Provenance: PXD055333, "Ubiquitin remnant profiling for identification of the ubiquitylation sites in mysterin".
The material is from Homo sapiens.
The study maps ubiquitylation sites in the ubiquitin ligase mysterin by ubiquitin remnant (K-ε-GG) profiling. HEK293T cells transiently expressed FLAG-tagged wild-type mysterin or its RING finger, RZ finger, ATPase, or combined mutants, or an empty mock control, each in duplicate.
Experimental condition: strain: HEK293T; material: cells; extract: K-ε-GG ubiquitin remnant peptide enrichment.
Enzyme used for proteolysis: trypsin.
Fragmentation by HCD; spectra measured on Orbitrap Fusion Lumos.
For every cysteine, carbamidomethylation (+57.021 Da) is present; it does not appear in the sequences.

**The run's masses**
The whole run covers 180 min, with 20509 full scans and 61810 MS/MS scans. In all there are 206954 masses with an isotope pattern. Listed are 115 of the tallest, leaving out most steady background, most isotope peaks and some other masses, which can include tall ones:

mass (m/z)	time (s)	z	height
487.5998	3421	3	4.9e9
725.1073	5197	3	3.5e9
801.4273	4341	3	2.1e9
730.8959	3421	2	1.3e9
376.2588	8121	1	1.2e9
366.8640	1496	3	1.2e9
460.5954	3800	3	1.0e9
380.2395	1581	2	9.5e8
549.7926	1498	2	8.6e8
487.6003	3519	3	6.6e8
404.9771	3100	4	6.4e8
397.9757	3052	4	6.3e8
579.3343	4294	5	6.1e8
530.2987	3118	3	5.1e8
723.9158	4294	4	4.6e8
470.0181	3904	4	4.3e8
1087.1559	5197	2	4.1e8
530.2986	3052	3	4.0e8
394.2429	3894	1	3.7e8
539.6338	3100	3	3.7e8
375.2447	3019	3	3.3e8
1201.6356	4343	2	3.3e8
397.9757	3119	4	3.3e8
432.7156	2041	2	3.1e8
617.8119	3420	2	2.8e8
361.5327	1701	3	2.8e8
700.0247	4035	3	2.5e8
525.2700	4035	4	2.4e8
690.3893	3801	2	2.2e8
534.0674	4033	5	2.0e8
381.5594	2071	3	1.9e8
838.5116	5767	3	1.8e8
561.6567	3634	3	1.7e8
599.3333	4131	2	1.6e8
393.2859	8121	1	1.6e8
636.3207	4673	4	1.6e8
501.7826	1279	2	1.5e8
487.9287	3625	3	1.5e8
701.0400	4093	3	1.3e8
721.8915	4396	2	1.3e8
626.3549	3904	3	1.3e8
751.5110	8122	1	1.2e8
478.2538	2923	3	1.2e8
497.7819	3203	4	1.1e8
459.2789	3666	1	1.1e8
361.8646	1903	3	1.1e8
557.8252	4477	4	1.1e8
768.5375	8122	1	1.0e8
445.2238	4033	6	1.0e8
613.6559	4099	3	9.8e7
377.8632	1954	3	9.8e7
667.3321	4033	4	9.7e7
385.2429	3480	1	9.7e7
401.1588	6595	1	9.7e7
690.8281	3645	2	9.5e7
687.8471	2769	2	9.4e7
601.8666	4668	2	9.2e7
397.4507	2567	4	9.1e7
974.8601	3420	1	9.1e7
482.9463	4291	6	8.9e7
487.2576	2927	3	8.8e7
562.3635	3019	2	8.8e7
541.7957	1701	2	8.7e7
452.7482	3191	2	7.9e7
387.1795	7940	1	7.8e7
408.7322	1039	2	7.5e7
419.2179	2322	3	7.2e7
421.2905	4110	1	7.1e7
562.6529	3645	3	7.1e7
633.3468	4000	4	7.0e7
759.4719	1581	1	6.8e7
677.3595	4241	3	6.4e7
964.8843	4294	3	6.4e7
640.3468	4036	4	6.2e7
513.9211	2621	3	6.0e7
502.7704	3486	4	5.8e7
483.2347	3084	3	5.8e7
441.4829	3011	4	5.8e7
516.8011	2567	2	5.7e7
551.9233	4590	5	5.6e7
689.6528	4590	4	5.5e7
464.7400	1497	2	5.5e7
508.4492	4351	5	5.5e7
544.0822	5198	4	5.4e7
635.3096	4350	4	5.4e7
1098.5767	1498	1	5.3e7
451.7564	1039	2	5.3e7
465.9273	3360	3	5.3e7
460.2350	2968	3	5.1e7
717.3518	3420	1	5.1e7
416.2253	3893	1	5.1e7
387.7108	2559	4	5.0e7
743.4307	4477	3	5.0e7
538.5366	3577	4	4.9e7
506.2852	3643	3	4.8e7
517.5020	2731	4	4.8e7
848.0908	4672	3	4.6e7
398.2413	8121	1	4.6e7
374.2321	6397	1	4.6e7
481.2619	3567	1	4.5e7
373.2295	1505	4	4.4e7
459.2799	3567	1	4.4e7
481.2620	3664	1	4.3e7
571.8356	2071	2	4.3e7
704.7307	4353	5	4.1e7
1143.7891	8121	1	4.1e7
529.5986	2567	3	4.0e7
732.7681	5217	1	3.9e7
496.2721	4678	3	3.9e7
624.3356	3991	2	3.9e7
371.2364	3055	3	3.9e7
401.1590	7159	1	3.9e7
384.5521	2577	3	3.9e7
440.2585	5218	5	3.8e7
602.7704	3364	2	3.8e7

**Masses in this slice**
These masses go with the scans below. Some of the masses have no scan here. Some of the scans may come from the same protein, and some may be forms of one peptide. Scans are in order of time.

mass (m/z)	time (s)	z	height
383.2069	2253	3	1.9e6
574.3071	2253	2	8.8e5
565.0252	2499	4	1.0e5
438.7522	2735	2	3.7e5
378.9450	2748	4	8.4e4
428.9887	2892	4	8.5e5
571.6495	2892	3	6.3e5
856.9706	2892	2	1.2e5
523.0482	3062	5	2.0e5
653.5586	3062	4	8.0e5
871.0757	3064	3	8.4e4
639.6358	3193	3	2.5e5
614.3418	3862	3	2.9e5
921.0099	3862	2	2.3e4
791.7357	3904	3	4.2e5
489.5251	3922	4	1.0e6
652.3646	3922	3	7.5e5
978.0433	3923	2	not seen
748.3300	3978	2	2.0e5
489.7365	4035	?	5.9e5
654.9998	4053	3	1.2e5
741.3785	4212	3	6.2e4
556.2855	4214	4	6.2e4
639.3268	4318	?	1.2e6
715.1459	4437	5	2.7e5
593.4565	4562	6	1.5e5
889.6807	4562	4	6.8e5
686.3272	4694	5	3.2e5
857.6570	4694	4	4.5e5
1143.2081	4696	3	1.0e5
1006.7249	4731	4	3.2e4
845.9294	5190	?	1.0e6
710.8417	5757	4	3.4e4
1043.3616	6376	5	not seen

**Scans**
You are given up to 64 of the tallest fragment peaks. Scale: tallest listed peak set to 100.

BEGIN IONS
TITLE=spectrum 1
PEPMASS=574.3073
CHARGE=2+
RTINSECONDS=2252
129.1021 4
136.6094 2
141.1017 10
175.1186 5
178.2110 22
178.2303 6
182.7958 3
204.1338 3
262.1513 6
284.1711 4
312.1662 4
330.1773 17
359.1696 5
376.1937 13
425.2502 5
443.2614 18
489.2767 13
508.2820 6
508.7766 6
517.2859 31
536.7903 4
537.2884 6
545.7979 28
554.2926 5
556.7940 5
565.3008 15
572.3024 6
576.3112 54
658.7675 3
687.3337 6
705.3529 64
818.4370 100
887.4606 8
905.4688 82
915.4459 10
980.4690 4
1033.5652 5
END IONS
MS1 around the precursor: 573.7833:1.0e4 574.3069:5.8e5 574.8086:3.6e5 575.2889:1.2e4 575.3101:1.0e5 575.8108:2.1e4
Annotation: 818.44 y7 | 905.47 y8 | 705.35 y6 | 576.31 y5 | 443.26 b3 | 330.18 b2 | 565.30 precursor-H2O++ | 376.19 y3 | 489.28 y4 | 887.46 y8-H2O | 262.15 y2 | 572.30 b4 | 425.25 b3-H2O | 554.29 b4-H2O | 175.12 y1 | 359.17 y3-NH3 | 312.17 b2-H2O
Sequences that fit:
1. K[GG]SLESINSR | 99%
From: Large ribosomal subunit protein eL30 (RPL30, P62888)

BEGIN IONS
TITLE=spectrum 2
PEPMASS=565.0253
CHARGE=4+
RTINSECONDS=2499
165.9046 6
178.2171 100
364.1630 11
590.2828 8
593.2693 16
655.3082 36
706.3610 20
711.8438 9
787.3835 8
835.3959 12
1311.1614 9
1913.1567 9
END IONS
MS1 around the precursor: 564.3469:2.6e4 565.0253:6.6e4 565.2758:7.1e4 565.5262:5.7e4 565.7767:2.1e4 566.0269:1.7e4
Annotation: 655.31 b11++ | 706.36 y7 | 593.27 y6 | 835.40 y8 | 364.16 y3 | 711.84 b12++
Sequences that fit:
1. K[GG]TGVHHYSGNNIELGTACGK | 90%
From: Large ribosomal subunit protein eL30 (RPL30, P62888)

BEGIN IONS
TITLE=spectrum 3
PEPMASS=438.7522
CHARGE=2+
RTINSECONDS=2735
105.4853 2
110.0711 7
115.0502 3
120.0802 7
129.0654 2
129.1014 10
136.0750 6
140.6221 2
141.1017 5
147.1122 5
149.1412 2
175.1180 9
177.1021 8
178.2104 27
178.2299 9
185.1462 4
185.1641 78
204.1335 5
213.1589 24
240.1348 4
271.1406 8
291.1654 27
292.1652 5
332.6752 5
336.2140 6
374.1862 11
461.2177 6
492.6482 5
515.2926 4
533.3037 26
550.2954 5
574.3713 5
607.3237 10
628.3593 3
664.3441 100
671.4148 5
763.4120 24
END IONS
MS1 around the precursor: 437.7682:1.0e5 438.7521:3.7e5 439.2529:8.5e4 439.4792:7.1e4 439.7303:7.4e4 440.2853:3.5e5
Annotation: 664.34 y5 | 185.16 a2 | 291.17 y3 | 533.30 y4 | 213.16 b2 | 763.41 y6 | 374.19 int(MK[GG]) | 129.10 y1-H2O | 461.22 int(MK[GG]S) | 147.11 y1 | 204.13 y2 | 332.68 y5++ | 515.29 y4-H2O
Sequences that fit:
1. LVMK[GG]SGK | 99%
From: Large ribosomal subunit protein eL30 (RPL30, P62888)

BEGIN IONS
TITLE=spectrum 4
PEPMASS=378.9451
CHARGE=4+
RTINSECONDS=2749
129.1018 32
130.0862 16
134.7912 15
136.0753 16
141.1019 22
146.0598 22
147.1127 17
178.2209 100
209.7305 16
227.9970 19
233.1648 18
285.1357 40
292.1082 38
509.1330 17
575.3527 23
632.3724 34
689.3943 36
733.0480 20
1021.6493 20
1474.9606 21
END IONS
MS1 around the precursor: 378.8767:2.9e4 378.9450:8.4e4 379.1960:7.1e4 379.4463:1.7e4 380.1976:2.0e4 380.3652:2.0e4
Annotation: 285.14 b2 | 689.39 y6 | 632.37 y5 | 129.10 y1-H2O | 575.35 y4 | 147.11 y1 | 136.08 Y immonium | 130.09 y1-NH3
Sequences that fit:
1. FHYGTAFGGSK[GG]VK | 90%
From: DNA-directed RNA polymerase III subunit RPC2 (POLR3B, Q9NW08)

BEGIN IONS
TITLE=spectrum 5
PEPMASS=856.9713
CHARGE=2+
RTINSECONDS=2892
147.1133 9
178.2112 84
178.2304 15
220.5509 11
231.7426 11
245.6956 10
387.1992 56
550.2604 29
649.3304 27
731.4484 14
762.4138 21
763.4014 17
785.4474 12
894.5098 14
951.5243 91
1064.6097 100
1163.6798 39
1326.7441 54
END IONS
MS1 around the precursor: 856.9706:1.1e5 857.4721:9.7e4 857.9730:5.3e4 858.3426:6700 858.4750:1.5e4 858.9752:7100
Annotation: 1064.61 y8 | 951.52 y7 | 387.20 b3 | 1326.74 y10 | 1163.68 y9 | 550.26 b4 | 649.33 b5 | 762.41 b6 | 894.51 y6 | 731.45 y5 | 147.11 y1
Sequences that fit:
1. SGK[GG]YVLGYK[GG]QTLK | 90%
From: Large ribosomal subunit protein eL30 (RPL30, P62888)

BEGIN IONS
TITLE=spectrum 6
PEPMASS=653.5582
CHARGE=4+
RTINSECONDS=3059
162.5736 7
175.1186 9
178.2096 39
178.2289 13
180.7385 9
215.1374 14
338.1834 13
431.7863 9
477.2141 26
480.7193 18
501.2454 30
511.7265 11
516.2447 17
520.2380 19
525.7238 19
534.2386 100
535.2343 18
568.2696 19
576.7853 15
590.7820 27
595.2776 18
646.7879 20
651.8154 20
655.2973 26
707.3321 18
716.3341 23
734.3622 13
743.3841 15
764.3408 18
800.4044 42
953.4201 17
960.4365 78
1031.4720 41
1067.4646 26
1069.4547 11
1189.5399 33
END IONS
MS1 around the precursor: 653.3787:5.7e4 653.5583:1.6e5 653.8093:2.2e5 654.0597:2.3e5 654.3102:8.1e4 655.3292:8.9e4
Annotation: 534.24 b10++ | 960.44 y6 | 800.40 y5 | 1031.47 y7 | 1189.54 y9 | 501.25 y3 | 590.78 b11++ | 655.30 b12++ | 477.21 b9++ | 1067.46 b10 | 716.33 y11++ | 651.82 y10++ | 646.79 b12-NH3++ | 525.72 b10-NH3++ | 707.33 y11-H2O++ | 480.72 y6++ | 764.34 b7-H2O | 595.28 y9++ | 516.24 y7++ | 953.42 b9 | 743.38 y4 | 338.18 y2 | 175.12 y1
Sequences that fit:
1. TGVHHYSGNNIELGTACGK[GG]YYR | 99%
From: Large ribosomal subunit protein eL30 (RPL30, P62888)

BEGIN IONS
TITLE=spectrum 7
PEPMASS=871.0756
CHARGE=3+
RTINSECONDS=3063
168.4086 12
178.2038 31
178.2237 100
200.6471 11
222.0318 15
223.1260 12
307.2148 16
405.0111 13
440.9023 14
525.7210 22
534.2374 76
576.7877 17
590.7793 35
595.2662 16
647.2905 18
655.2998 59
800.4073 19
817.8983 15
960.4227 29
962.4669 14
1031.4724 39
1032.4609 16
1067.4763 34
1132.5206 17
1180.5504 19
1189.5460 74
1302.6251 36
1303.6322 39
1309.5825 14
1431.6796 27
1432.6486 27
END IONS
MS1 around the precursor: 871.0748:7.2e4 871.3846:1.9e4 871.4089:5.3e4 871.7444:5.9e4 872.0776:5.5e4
The same neutral mass as scan 6, in a different charge state and at about the same time. Shared peaks include that scan's b10, b10++, b11++, b12++, y5, y7 and y9.
Annotation: 534.24 b10++ | 1189.55 y9 | 655.30 b12++ | 1031.47 y7 | 1303.63 y10 iso1 | 1302.63 y10 | 590.78 b11++ | 1067.48 b10 | 1431.68 y11 | 525.72 b10-NH3++ | 800.41 y5 | 1180.55 b11 | 1132.52 y8 | 1309.58 b12
Sequences that fit:
1. TGVHHYSGNNIELGTACGK[GG]YYR | 90%
From: Large ribosomal subunit protein eL30 (RPL30, P62888)

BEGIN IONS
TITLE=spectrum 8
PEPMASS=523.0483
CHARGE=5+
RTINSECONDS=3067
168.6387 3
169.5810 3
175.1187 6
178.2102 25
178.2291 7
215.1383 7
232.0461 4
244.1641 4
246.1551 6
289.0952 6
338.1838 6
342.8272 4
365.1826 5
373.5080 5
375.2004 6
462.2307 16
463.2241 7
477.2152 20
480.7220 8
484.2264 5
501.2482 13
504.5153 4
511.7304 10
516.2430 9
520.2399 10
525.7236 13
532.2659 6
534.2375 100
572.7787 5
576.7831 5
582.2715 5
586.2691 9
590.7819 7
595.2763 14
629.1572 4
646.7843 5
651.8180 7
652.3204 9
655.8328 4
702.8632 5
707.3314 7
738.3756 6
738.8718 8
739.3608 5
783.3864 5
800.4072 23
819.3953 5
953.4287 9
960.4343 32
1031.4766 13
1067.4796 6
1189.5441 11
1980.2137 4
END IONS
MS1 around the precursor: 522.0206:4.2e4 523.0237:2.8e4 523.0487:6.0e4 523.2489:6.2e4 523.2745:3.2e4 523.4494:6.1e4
Same neutral mass as scan 7, at another charge and at about the same time. The peaks in common include that scan's b10, b10++, b11++, y5, y7 and y9.
Annotation: 534.24 b10++ | 960.43 y6 | 800.41 y5 | 477.22 b9++ | 595.28 y9++ | 501.25 y3 | 525.72 b10-NH3++ | 1031.48 y7 | 1189.54 y9 | 652.32 y10++ iso1 | 953.43 b9 | 586.27 y9-H2O++ | 516.24 y7++ | 480.72 y6++ | 590.78 b11++ | 651.82 y10++ | 707.33 y11-H2O++ | 338.18 y2 | 532.27 b5 | 1067.48 b10 | 175.12 y1 | 289.10 int(ACG) | 646.78 b12-NH3++ | 582.27 b11-NH3++ | 484.23 y3-NH3 | 783.39 y5-NH3
Sequences that fit:
1. TGVHHYSGNNIELGTACGK[GG]YYR | 99%
From: Large ribosomal subunit protein eL30 (RPL30, P62888)

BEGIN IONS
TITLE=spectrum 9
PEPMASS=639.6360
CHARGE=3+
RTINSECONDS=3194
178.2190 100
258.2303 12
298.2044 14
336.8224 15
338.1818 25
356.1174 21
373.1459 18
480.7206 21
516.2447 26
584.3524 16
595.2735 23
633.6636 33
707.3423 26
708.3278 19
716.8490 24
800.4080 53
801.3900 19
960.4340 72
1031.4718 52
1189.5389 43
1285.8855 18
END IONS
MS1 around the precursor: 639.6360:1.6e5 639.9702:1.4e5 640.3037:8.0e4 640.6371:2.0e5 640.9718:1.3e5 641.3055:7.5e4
Against scan 6, the neutral mass is about 694.32 Da lighter. Shared peaks include scan 6's y2, y5, y6, y6++, y7, y7++, y9 and y9++. Shifted by that mass: that scan's b10 to 373.15 (b4 here).
Annotation: 960.43 y6 | 800.41 y5 | 1031.47 y7 | 1189.54 y9 | 516.24 y7++ | 338.18 y2 | 595.27 y9++ | 480.72 y6++ | 356.12 b4-NH3 | 373.15 b4
Sequences that fit:
1. SGNNIELGTACGK[GG]YYR | 90%
From: Large ribosomal subunit protein eL30 (RPL30, P62888)

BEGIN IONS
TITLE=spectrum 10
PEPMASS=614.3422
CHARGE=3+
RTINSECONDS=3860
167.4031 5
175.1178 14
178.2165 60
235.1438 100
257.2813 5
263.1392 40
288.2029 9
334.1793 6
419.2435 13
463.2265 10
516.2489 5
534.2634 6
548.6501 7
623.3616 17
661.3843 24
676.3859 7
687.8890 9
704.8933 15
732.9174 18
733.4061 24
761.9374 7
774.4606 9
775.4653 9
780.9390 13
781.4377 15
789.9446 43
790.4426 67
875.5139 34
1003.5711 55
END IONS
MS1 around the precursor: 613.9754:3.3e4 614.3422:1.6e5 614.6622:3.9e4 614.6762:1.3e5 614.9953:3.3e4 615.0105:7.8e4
Annotation: 235.14 a2 | 790.44 y11++ iso1 | 1003.57 y7 | 789.94 y11++ | 263.14 b2 | 875.51 y6 | 733.41 y10++ | 661.38 y4 | 623.36 y8++ | 781.44 y11-NH3++ | 704.89 y9++ | 175.12 y1 | 780.94 y11-H2O++ | 419.24 y3 | 774.46 y5 | 288.20 y2 | 334.18 int(LGY) | 534.26 int(YK[GG]Q)
Sequences that fit:
1. YVLGYK[GG]QTLK[GG]MIR | 85%
2. something else | 15%
From: Large ribosomal subunit protein eL30 (RPL30, P62888)

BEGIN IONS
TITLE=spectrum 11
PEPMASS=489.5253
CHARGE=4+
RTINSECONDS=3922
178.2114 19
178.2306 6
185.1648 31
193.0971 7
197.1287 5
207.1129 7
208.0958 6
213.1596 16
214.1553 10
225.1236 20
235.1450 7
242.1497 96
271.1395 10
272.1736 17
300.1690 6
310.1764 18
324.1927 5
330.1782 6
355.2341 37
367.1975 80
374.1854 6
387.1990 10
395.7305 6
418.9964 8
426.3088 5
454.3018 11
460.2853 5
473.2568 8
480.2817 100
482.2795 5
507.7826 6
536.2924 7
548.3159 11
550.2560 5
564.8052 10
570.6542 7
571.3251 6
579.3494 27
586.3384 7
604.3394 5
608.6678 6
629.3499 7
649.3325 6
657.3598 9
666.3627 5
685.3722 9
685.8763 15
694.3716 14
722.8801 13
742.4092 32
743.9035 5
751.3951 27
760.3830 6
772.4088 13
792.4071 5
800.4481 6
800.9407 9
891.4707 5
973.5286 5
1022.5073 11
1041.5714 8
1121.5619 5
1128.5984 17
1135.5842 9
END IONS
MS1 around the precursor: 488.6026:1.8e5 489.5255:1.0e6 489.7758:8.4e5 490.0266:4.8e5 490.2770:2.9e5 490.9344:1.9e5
Annotation: 480.28 y4 | 242.15 b2 | 367.20 y3 | 355.23 b3 | 742.41 y6 | 185.16 int(LV-CO) | 751.40 y11++ | 579.35 y5 | 225.12 b2-NH3 | 310.18 y2 | 272.17 int(GK[GG]-CO) | 1128.60 y9 | 213.16 int(LV) | 685.88 y10++ | 454.30 b4 | 564.81 y9++ | 387.20 int(K[GG]SG) | 214.16 a2 | 1041.57 y8 | 473.26 int(VMK[GG]) | 586.34 int(LVMK[GG]) | 300.17 int(GK[GG]) | 374.19 int(MK[GG]) | 330.18 int(K[GG]S) | 426.31 a4
Sequences that fit:
1. LQLVMK[GG]SGK[GG]YVLGYK | 90%
From: Large ribosomal subunit protein eL30 (RPL30, P62888)

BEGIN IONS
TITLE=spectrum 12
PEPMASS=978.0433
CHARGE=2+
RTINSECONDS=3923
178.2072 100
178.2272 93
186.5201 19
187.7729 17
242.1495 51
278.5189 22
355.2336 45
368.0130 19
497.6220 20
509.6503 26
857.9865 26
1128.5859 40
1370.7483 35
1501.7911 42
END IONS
Annotation: 242.15 b2 | 355.23 b3 | 1501.79 y11 | 1128.59 y9 | 1370.75 y10
Sequences that fit:
1. LQLVMK[GG]SGK[GG]YVLGYK | 30%
2. LQLVMK[GG]SGKYVLGYK[GG] | 10%
3. something else | 60%
The doubt is over which residue is modified.
From: Large ribosomal subunit protein eL30 (RPL30, P62888), if the peptide is right

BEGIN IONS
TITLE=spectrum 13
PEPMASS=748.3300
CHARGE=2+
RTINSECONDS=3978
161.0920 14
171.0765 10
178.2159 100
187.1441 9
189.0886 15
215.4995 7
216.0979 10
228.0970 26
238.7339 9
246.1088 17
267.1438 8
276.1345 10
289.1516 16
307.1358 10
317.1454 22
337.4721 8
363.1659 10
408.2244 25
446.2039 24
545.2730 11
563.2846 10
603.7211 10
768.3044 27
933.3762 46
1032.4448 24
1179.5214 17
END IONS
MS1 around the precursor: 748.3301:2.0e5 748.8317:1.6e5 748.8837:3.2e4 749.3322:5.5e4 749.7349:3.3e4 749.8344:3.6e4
Annotation: 933.38 y6 | 228.10 b3-H2O | 408.22 y2 | 446.20 b5-H2O | 1032.44 y7 | 317.15 b4 | 1179.52 y8 | 246.11 b3 | 289.15 a4 | 189.09 b2 | 161.09 a2 | 545.27 b6-H2O | 563.28 b6 | 216.10 int(SGA) | 171.08 b2-H2O | 363.17 int(SGAF) | 276.13 int(GAF)
Sequences that fit:
1. TSGAFVYDCSK[GG]F | 99%
From: Forkhead box protein C1 (FOXC1, Q12948)

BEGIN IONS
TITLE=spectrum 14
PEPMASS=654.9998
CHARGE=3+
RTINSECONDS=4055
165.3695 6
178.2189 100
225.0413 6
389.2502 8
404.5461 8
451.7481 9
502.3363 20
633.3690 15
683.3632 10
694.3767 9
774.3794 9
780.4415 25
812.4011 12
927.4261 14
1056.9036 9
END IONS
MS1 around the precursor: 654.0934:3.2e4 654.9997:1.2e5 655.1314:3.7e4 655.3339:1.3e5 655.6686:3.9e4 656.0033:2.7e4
Annotation: 780.44 y5 | 502.34 y3 | 633.37 y4 | 927.43 b8 | 812.40 b7 | 683.36 b6 | 389.25 y2
Sequences that fit:
1. IPETLEEDQQFMLK[GG]K | 95%
From: Translocation protein SEC63 homolog (SEC63, Q9UGP8)

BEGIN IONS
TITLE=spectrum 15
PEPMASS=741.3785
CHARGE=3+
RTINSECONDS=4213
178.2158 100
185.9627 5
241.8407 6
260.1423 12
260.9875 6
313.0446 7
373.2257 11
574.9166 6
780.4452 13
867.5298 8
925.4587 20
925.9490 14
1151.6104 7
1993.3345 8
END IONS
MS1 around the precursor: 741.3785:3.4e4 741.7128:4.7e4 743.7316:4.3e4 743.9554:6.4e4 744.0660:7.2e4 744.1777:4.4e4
Annotation: 925.46 y14++ | 780.45 y5 | 260.14 b2 | 373.23 b3 | 1151.61 y8
Sequences that fit:
1. MKIPETLEEDQQFMLK[GG]K | 85%
2. something else | 15%
From: Translocation protein SEC63 homolog (SEC63, Q9UGP8)

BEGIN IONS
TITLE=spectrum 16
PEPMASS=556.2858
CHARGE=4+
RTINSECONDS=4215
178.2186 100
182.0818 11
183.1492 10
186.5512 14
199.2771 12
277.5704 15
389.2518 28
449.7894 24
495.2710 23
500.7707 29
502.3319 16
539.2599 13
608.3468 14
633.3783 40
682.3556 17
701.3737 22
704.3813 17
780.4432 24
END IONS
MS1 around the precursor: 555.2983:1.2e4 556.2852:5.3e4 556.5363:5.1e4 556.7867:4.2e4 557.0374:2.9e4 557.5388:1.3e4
Against scan 14, this peptide measures about 259.14 Da heavier. Recurring here: that scan's y2, y3, y4 and y5.
Annotation: 633.38 y4 | 389.25 y2 | 780.44 y5 | 682.36 b6-H2O | 502.33 y3
Sequences that fit:
1. MKIPETLEEDQQFMLK[GG]K | 90%
From: Translocation protein SEC63 homolog (SEC63, Q9UGP8)

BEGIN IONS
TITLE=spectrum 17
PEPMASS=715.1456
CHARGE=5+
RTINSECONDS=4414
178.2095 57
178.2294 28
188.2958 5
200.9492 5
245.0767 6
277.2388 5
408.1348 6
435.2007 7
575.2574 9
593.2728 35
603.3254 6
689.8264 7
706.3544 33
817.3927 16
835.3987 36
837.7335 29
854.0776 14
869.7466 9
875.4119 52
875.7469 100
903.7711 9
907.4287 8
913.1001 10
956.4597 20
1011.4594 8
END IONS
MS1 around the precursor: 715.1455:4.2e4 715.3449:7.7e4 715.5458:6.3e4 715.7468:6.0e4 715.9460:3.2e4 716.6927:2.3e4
Annotation: 875.75 b22+++ iso1 | 875.41 b22+++ | 835.40 y8 | 593.27 y6 | 706.35 y7 | 817.39 y8-H2O | 913.10 b23+++ | 575.26 y6-H2O | 435.20 y4
Sequences that fit:
1. K[GG]SEIEYYAM[Oxidation]LAKTGVHHYSGNNIELGTACGK | 35%
2. KSEIEYYAM[Oxidation]LAK[GG]TGVHHYSGNNIELGTACGK | 25%
3. something else | 40%
The doubt is over which residue is modified.
From: Large ribosomal subunit protein eL30 (RPL30, P62888), if the peptide is right

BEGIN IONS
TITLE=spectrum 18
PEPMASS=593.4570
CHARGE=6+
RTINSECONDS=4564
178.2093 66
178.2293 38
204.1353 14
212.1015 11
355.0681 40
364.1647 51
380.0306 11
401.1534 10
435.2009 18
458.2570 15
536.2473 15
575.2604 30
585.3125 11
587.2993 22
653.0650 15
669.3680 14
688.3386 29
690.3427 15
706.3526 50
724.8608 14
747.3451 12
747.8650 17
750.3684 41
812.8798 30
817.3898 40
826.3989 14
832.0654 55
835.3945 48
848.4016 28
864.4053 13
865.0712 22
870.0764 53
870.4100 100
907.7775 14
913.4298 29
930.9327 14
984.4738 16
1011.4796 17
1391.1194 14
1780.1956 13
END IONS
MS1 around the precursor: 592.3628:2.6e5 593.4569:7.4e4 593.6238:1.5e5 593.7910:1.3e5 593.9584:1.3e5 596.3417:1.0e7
Compared with scan 2, this peptide measures about 1298.63 Da heavier. Recurring here: that scan's y3, y7 and y8.
Annotation: 870.41 y16-H2O++ | 832.07 b21+++ | 870.08 b22+++ | 364.16 y3 | 706.35 y7 | 835.39 y8 | 750.37 b6 | 817.39 y8-H2O | 575.26 y6-H2O | 688.34 y7-H2O | 913.43 b7 | 587.30 b5 | 435.20 y4 | 984.47 b8 | 536.25 y5 | 458.26 b4 | 204.14 y2 | 907.78 b23+++
Sequences that fit:
1. KSEIEYYAMLAK[GG]TGVHHYSGNNIELGTACGK | 90%
From: Large ribosomal subunit protein eL30 (RPL30, P62888)

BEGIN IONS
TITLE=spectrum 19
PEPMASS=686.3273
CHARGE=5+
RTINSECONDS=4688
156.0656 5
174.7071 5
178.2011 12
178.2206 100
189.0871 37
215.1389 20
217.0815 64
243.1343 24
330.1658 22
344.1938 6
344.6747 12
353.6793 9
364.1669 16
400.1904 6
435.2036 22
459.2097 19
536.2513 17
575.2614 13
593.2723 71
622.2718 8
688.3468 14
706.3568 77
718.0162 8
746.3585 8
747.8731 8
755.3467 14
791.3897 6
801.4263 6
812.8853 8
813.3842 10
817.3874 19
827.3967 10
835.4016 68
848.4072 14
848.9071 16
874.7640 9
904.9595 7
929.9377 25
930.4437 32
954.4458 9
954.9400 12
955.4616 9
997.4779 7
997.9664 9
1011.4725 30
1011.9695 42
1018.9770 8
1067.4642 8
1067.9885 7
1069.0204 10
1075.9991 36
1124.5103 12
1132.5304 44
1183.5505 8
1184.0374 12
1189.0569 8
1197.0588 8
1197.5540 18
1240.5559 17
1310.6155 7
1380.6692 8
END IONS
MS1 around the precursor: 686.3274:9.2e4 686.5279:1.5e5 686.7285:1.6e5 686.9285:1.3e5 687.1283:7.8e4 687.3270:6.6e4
Relative to scan 18, this peptide measures about 128.10 Da lighter. Recurring here: that scan's y3, y4, y5, y7 and y8. Moved by the same mass: scan 18's b4 to 330.17 (b3 here), b5 to 459.21 (b4 here), b6 to 622.27 (b5 here).
Annotation: 706.36 y7 | 593.27 y6 | 835.40 y8 | 217.08 b2 | 189.09 a2 | 243.13 int(EI) | 330.17 b3 | 435.20 y4 | 215.14 int(EI-CO) | 459.21 b4 | 817.39 y8-H2O | 536.25 y5 | 1240.56 b21++ | 364.17 y3 | 688.35 y7-H2O | 575.26 y6-H2O | 344.67 y7-H2O++ | 353.68 y7++ | 1183.55 b20++ | 622.27 b5 | 344.19 int(K[GG]T)
Sequences that fit:
1. SEIEYYAMLAK[GG]TGVHHYSGNNIELGTACGK | 90%
From: Large ribosomal subunit protein eL30 (RPL30, P62888)

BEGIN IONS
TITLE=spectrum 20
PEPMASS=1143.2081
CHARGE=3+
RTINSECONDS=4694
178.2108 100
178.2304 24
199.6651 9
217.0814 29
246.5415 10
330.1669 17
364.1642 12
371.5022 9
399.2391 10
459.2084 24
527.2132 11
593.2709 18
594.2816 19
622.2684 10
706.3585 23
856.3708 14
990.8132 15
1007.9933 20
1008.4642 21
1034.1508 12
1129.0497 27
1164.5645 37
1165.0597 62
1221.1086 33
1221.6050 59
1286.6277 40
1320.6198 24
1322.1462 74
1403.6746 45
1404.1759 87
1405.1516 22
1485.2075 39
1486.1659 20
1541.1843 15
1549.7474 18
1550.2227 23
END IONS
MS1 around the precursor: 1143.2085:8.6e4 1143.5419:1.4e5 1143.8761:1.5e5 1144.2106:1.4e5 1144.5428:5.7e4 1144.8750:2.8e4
The same neutral mass as scan 19, in a different charge state and at about the same time. Recurring here: that scan's b2, b3, b4, b5, y3, y6 and y7.
Annotation: 1404.18 y25++ iso1 | 1322.15 y24++ | 1165.06 y21++ iso1 | 1221.61 y22++ iso1 | 1403.67 y25++ | 1286.63 y23++ | 1485.21 y26++ | 1164.56 y21++ | 1221.11 y22++ | 217.08 b2 | 1129.05 y20++ | 459.21 b4 | 1320.62 y13 | 706.36 y7 | 594.28 a5 | 593.27 y6 | 1549.75 y27++ | 330.17 b3 | 856.37 b7 | 364.16 y3 | 527.21 int(EYYA) | 622.27 b5
Sequences that fit:
1. SEIEYYAMLAK[GG]TGVHHYSGNNIELGTACGK | 90%
From: Large ribosomal subunit protein eL30 (RPL30, P62888)

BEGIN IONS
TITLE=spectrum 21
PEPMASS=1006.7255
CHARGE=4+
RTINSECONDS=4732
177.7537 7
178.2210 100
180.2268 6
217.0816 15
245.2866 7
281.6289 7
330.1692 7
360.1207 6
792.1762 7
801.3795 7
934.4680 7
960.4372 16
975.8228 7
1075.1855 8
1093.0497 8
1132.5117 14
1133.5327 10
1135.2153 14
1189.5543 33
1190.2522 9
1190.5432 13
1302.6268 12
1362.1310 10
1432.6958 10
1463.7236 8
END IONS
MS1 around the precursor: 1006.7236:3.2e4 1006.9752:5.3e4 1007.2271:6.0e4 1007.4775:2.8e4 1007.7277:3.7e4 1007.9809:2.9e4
Annotation: 1189.55 y9 | 960.44 y6 | 217.08 b2 | 1132.51 y8 | 1302.63 y10 | 330.17 b3
Sequences that fit:
1. SEIEYYAMLAK[GG]TGVHHYSGNNIELGTACGK[GG]YYR | 30%
2. something else | 70%
From: Large ribosomal subunit protein eL30 (RPL30, P62888), if the peptide is right

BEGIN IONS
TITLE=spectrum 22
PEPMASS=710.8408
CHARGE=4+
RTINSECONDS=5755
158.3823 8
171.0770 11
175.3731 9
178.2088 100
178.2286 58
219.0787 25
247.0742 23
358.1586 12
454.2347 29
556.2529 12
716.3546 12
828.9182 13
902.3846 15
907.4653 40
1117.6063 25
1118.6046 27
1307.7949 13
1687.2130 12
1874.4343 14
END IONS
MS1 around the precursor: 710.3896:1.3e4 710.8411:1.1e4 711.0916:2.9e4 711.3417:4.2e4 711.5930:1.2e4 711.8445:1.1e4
Annotation: 907.47 y6 | 454.23 y6++ | 1118.60 y8 iso1 | 219.08 a2 | 1117.61 y8 | 247.07 b2 | 902.38 b15-NH3++ | 358.16 int(EDL)
Sequences that fit:
1. DMMPTRFEDLMENLPLPEYTK[GG]R | 60%
2. something else | 40%
From: Lysine-specific demethylase 3B (KDM3B, Q7LBC6), if the peptide is right

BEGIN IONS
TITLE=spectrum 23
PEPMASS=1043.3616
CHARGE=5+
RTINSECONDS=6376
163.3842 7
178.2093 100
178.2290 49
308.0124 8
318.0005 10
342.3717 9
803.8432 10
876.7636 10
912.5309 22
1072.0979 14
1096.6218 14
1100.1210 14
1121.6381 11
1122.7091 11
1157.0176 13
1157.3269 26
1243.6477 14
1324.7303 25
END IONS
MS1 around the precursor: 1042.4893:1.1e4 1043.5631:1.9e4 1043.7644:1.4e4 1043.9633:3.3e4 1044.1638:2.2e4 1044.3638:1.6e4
Annotation: no assignments
Sequences that fit: no confident match

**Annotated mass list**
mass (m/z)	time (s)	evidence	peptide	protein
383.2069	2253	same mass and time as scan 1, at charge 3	K[GG]SLESINSR	RPL30
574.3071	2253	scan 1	K[GG]SLESINSR	RPL30
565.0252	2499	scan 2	K[GG]TGVHHYSGNNIELGTACGK	RPL30
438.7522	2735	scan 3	LVMK[GG]SGK	RPL30
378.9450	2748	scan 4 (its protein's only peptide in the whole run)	FHYGTAFGGSK[GG]VK	POLR3B (rests on one peptide)
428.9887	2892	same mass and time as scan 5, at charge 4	SGK[GG]YVLGYK[GG]QTLK	RPL30
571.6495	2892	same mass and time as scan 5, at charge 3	SGK[GG]YVLGYK[GG]QTLK	RPL30
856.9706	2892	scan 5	SGK[GG]YVLGYK[GG]QTLK	RPL30
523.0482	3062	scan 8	TGVHHYSGNNIELGTACGK[GG]YYR	RPL30
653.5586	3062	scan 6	TGVHHYSGNNIELGTACGK[GG]YYR	RPL30
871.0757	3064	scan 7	TGVHHYSGNNIELGTACGK[GG]YYR	RPL30
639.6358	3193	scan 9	SGNNIELGTACGK[GG]YYR	RPL30
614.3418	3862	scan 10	YVLGYK[GG]QTLK[GG]MIR	RPL30
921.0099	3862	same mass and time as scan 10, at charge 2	YVLGYK[GG]QTLK[GG]MIR	RPL30
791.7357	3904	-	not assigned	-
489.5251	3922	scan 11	LQLVMK[GG]SGK[GG]YVLGYK	RPL30
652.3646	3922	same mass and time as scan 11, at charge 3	LQLVMK[GG]SGK[GG]YVLGYK	RPL30
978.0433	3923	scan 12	LQLVMK[GG]SGK[GG]YVLGYK (only a guess)	RPL30, if the peptide is right
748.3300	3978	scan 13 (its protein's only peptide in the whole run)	TSGAFVYDCSK[GG]F	FOXC1 (rests on one peptide)
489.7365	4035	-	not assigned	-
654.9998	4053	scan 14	IPETLEEDQQFMLK[GG]K	SEC63
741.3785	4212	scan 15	MKIPETLEEDQQFMLK[GG]K	SEC63
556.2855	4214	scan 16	MKIPETLEEDQQFMLK[GG]K	SEC63
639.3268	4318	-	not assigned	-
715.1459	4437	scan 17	K[GG]SEIEYYAM[Oxidation]LAKTGVHHYSGNNIELGTACGK (only a guess)	RPL30, if the peptide is right
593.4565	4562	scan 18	KSEIEYYAMLAK[GG]TGVHHYSGNNIELGTACGK	RPL30
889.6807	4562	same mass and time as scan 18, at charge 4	KSEIEYYAMLAK[GG]TGVHHYSGNNIELGTACGK	RPL30
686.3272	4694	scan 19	SEIEYYAMLAK[GG]TGVHHYSGNNIELGTACGK	RPL30
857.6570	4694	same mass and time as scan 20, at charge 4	SEIEYYAMLAK[GG]TGVHHYSGNNIELGTACGK	RPL30
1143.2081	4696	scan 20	SEIEYYAMLAK[GG]TGVHHYSGNNIELGTACGK	RPL30
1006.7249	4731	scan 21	SEIEYYAMLAK[GG]TGVHHYSGNNIELGTACGK[GG]YYR (only a guess)	RPL30, if the peptide is right
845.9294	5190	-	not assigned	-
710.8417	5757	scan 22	DMMPTRFEDLMENLPLPEYTK[GG]R (uncertain)	KDM3B, if the peptide is right
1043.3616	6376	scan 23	not assigned	-

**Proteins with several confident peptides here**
- Scans 1, 2, 3, 5, 6, 7, 8, 9, 10, 11, 18, 19 and 20: 10 peptides of Large ribosomal subunit protein eL30 (RPL30, P62888). These scans cover residues 9-39 and 57-90 of its 115 residues. Scans 12, 17 and 21 may belong here too.
- Scans 14, 15 and 16: 2 peptides of Translocation protein SEC63 homolog (SEC63, Q9UGP8). These scans cover residues 312-328 of its 760 residues.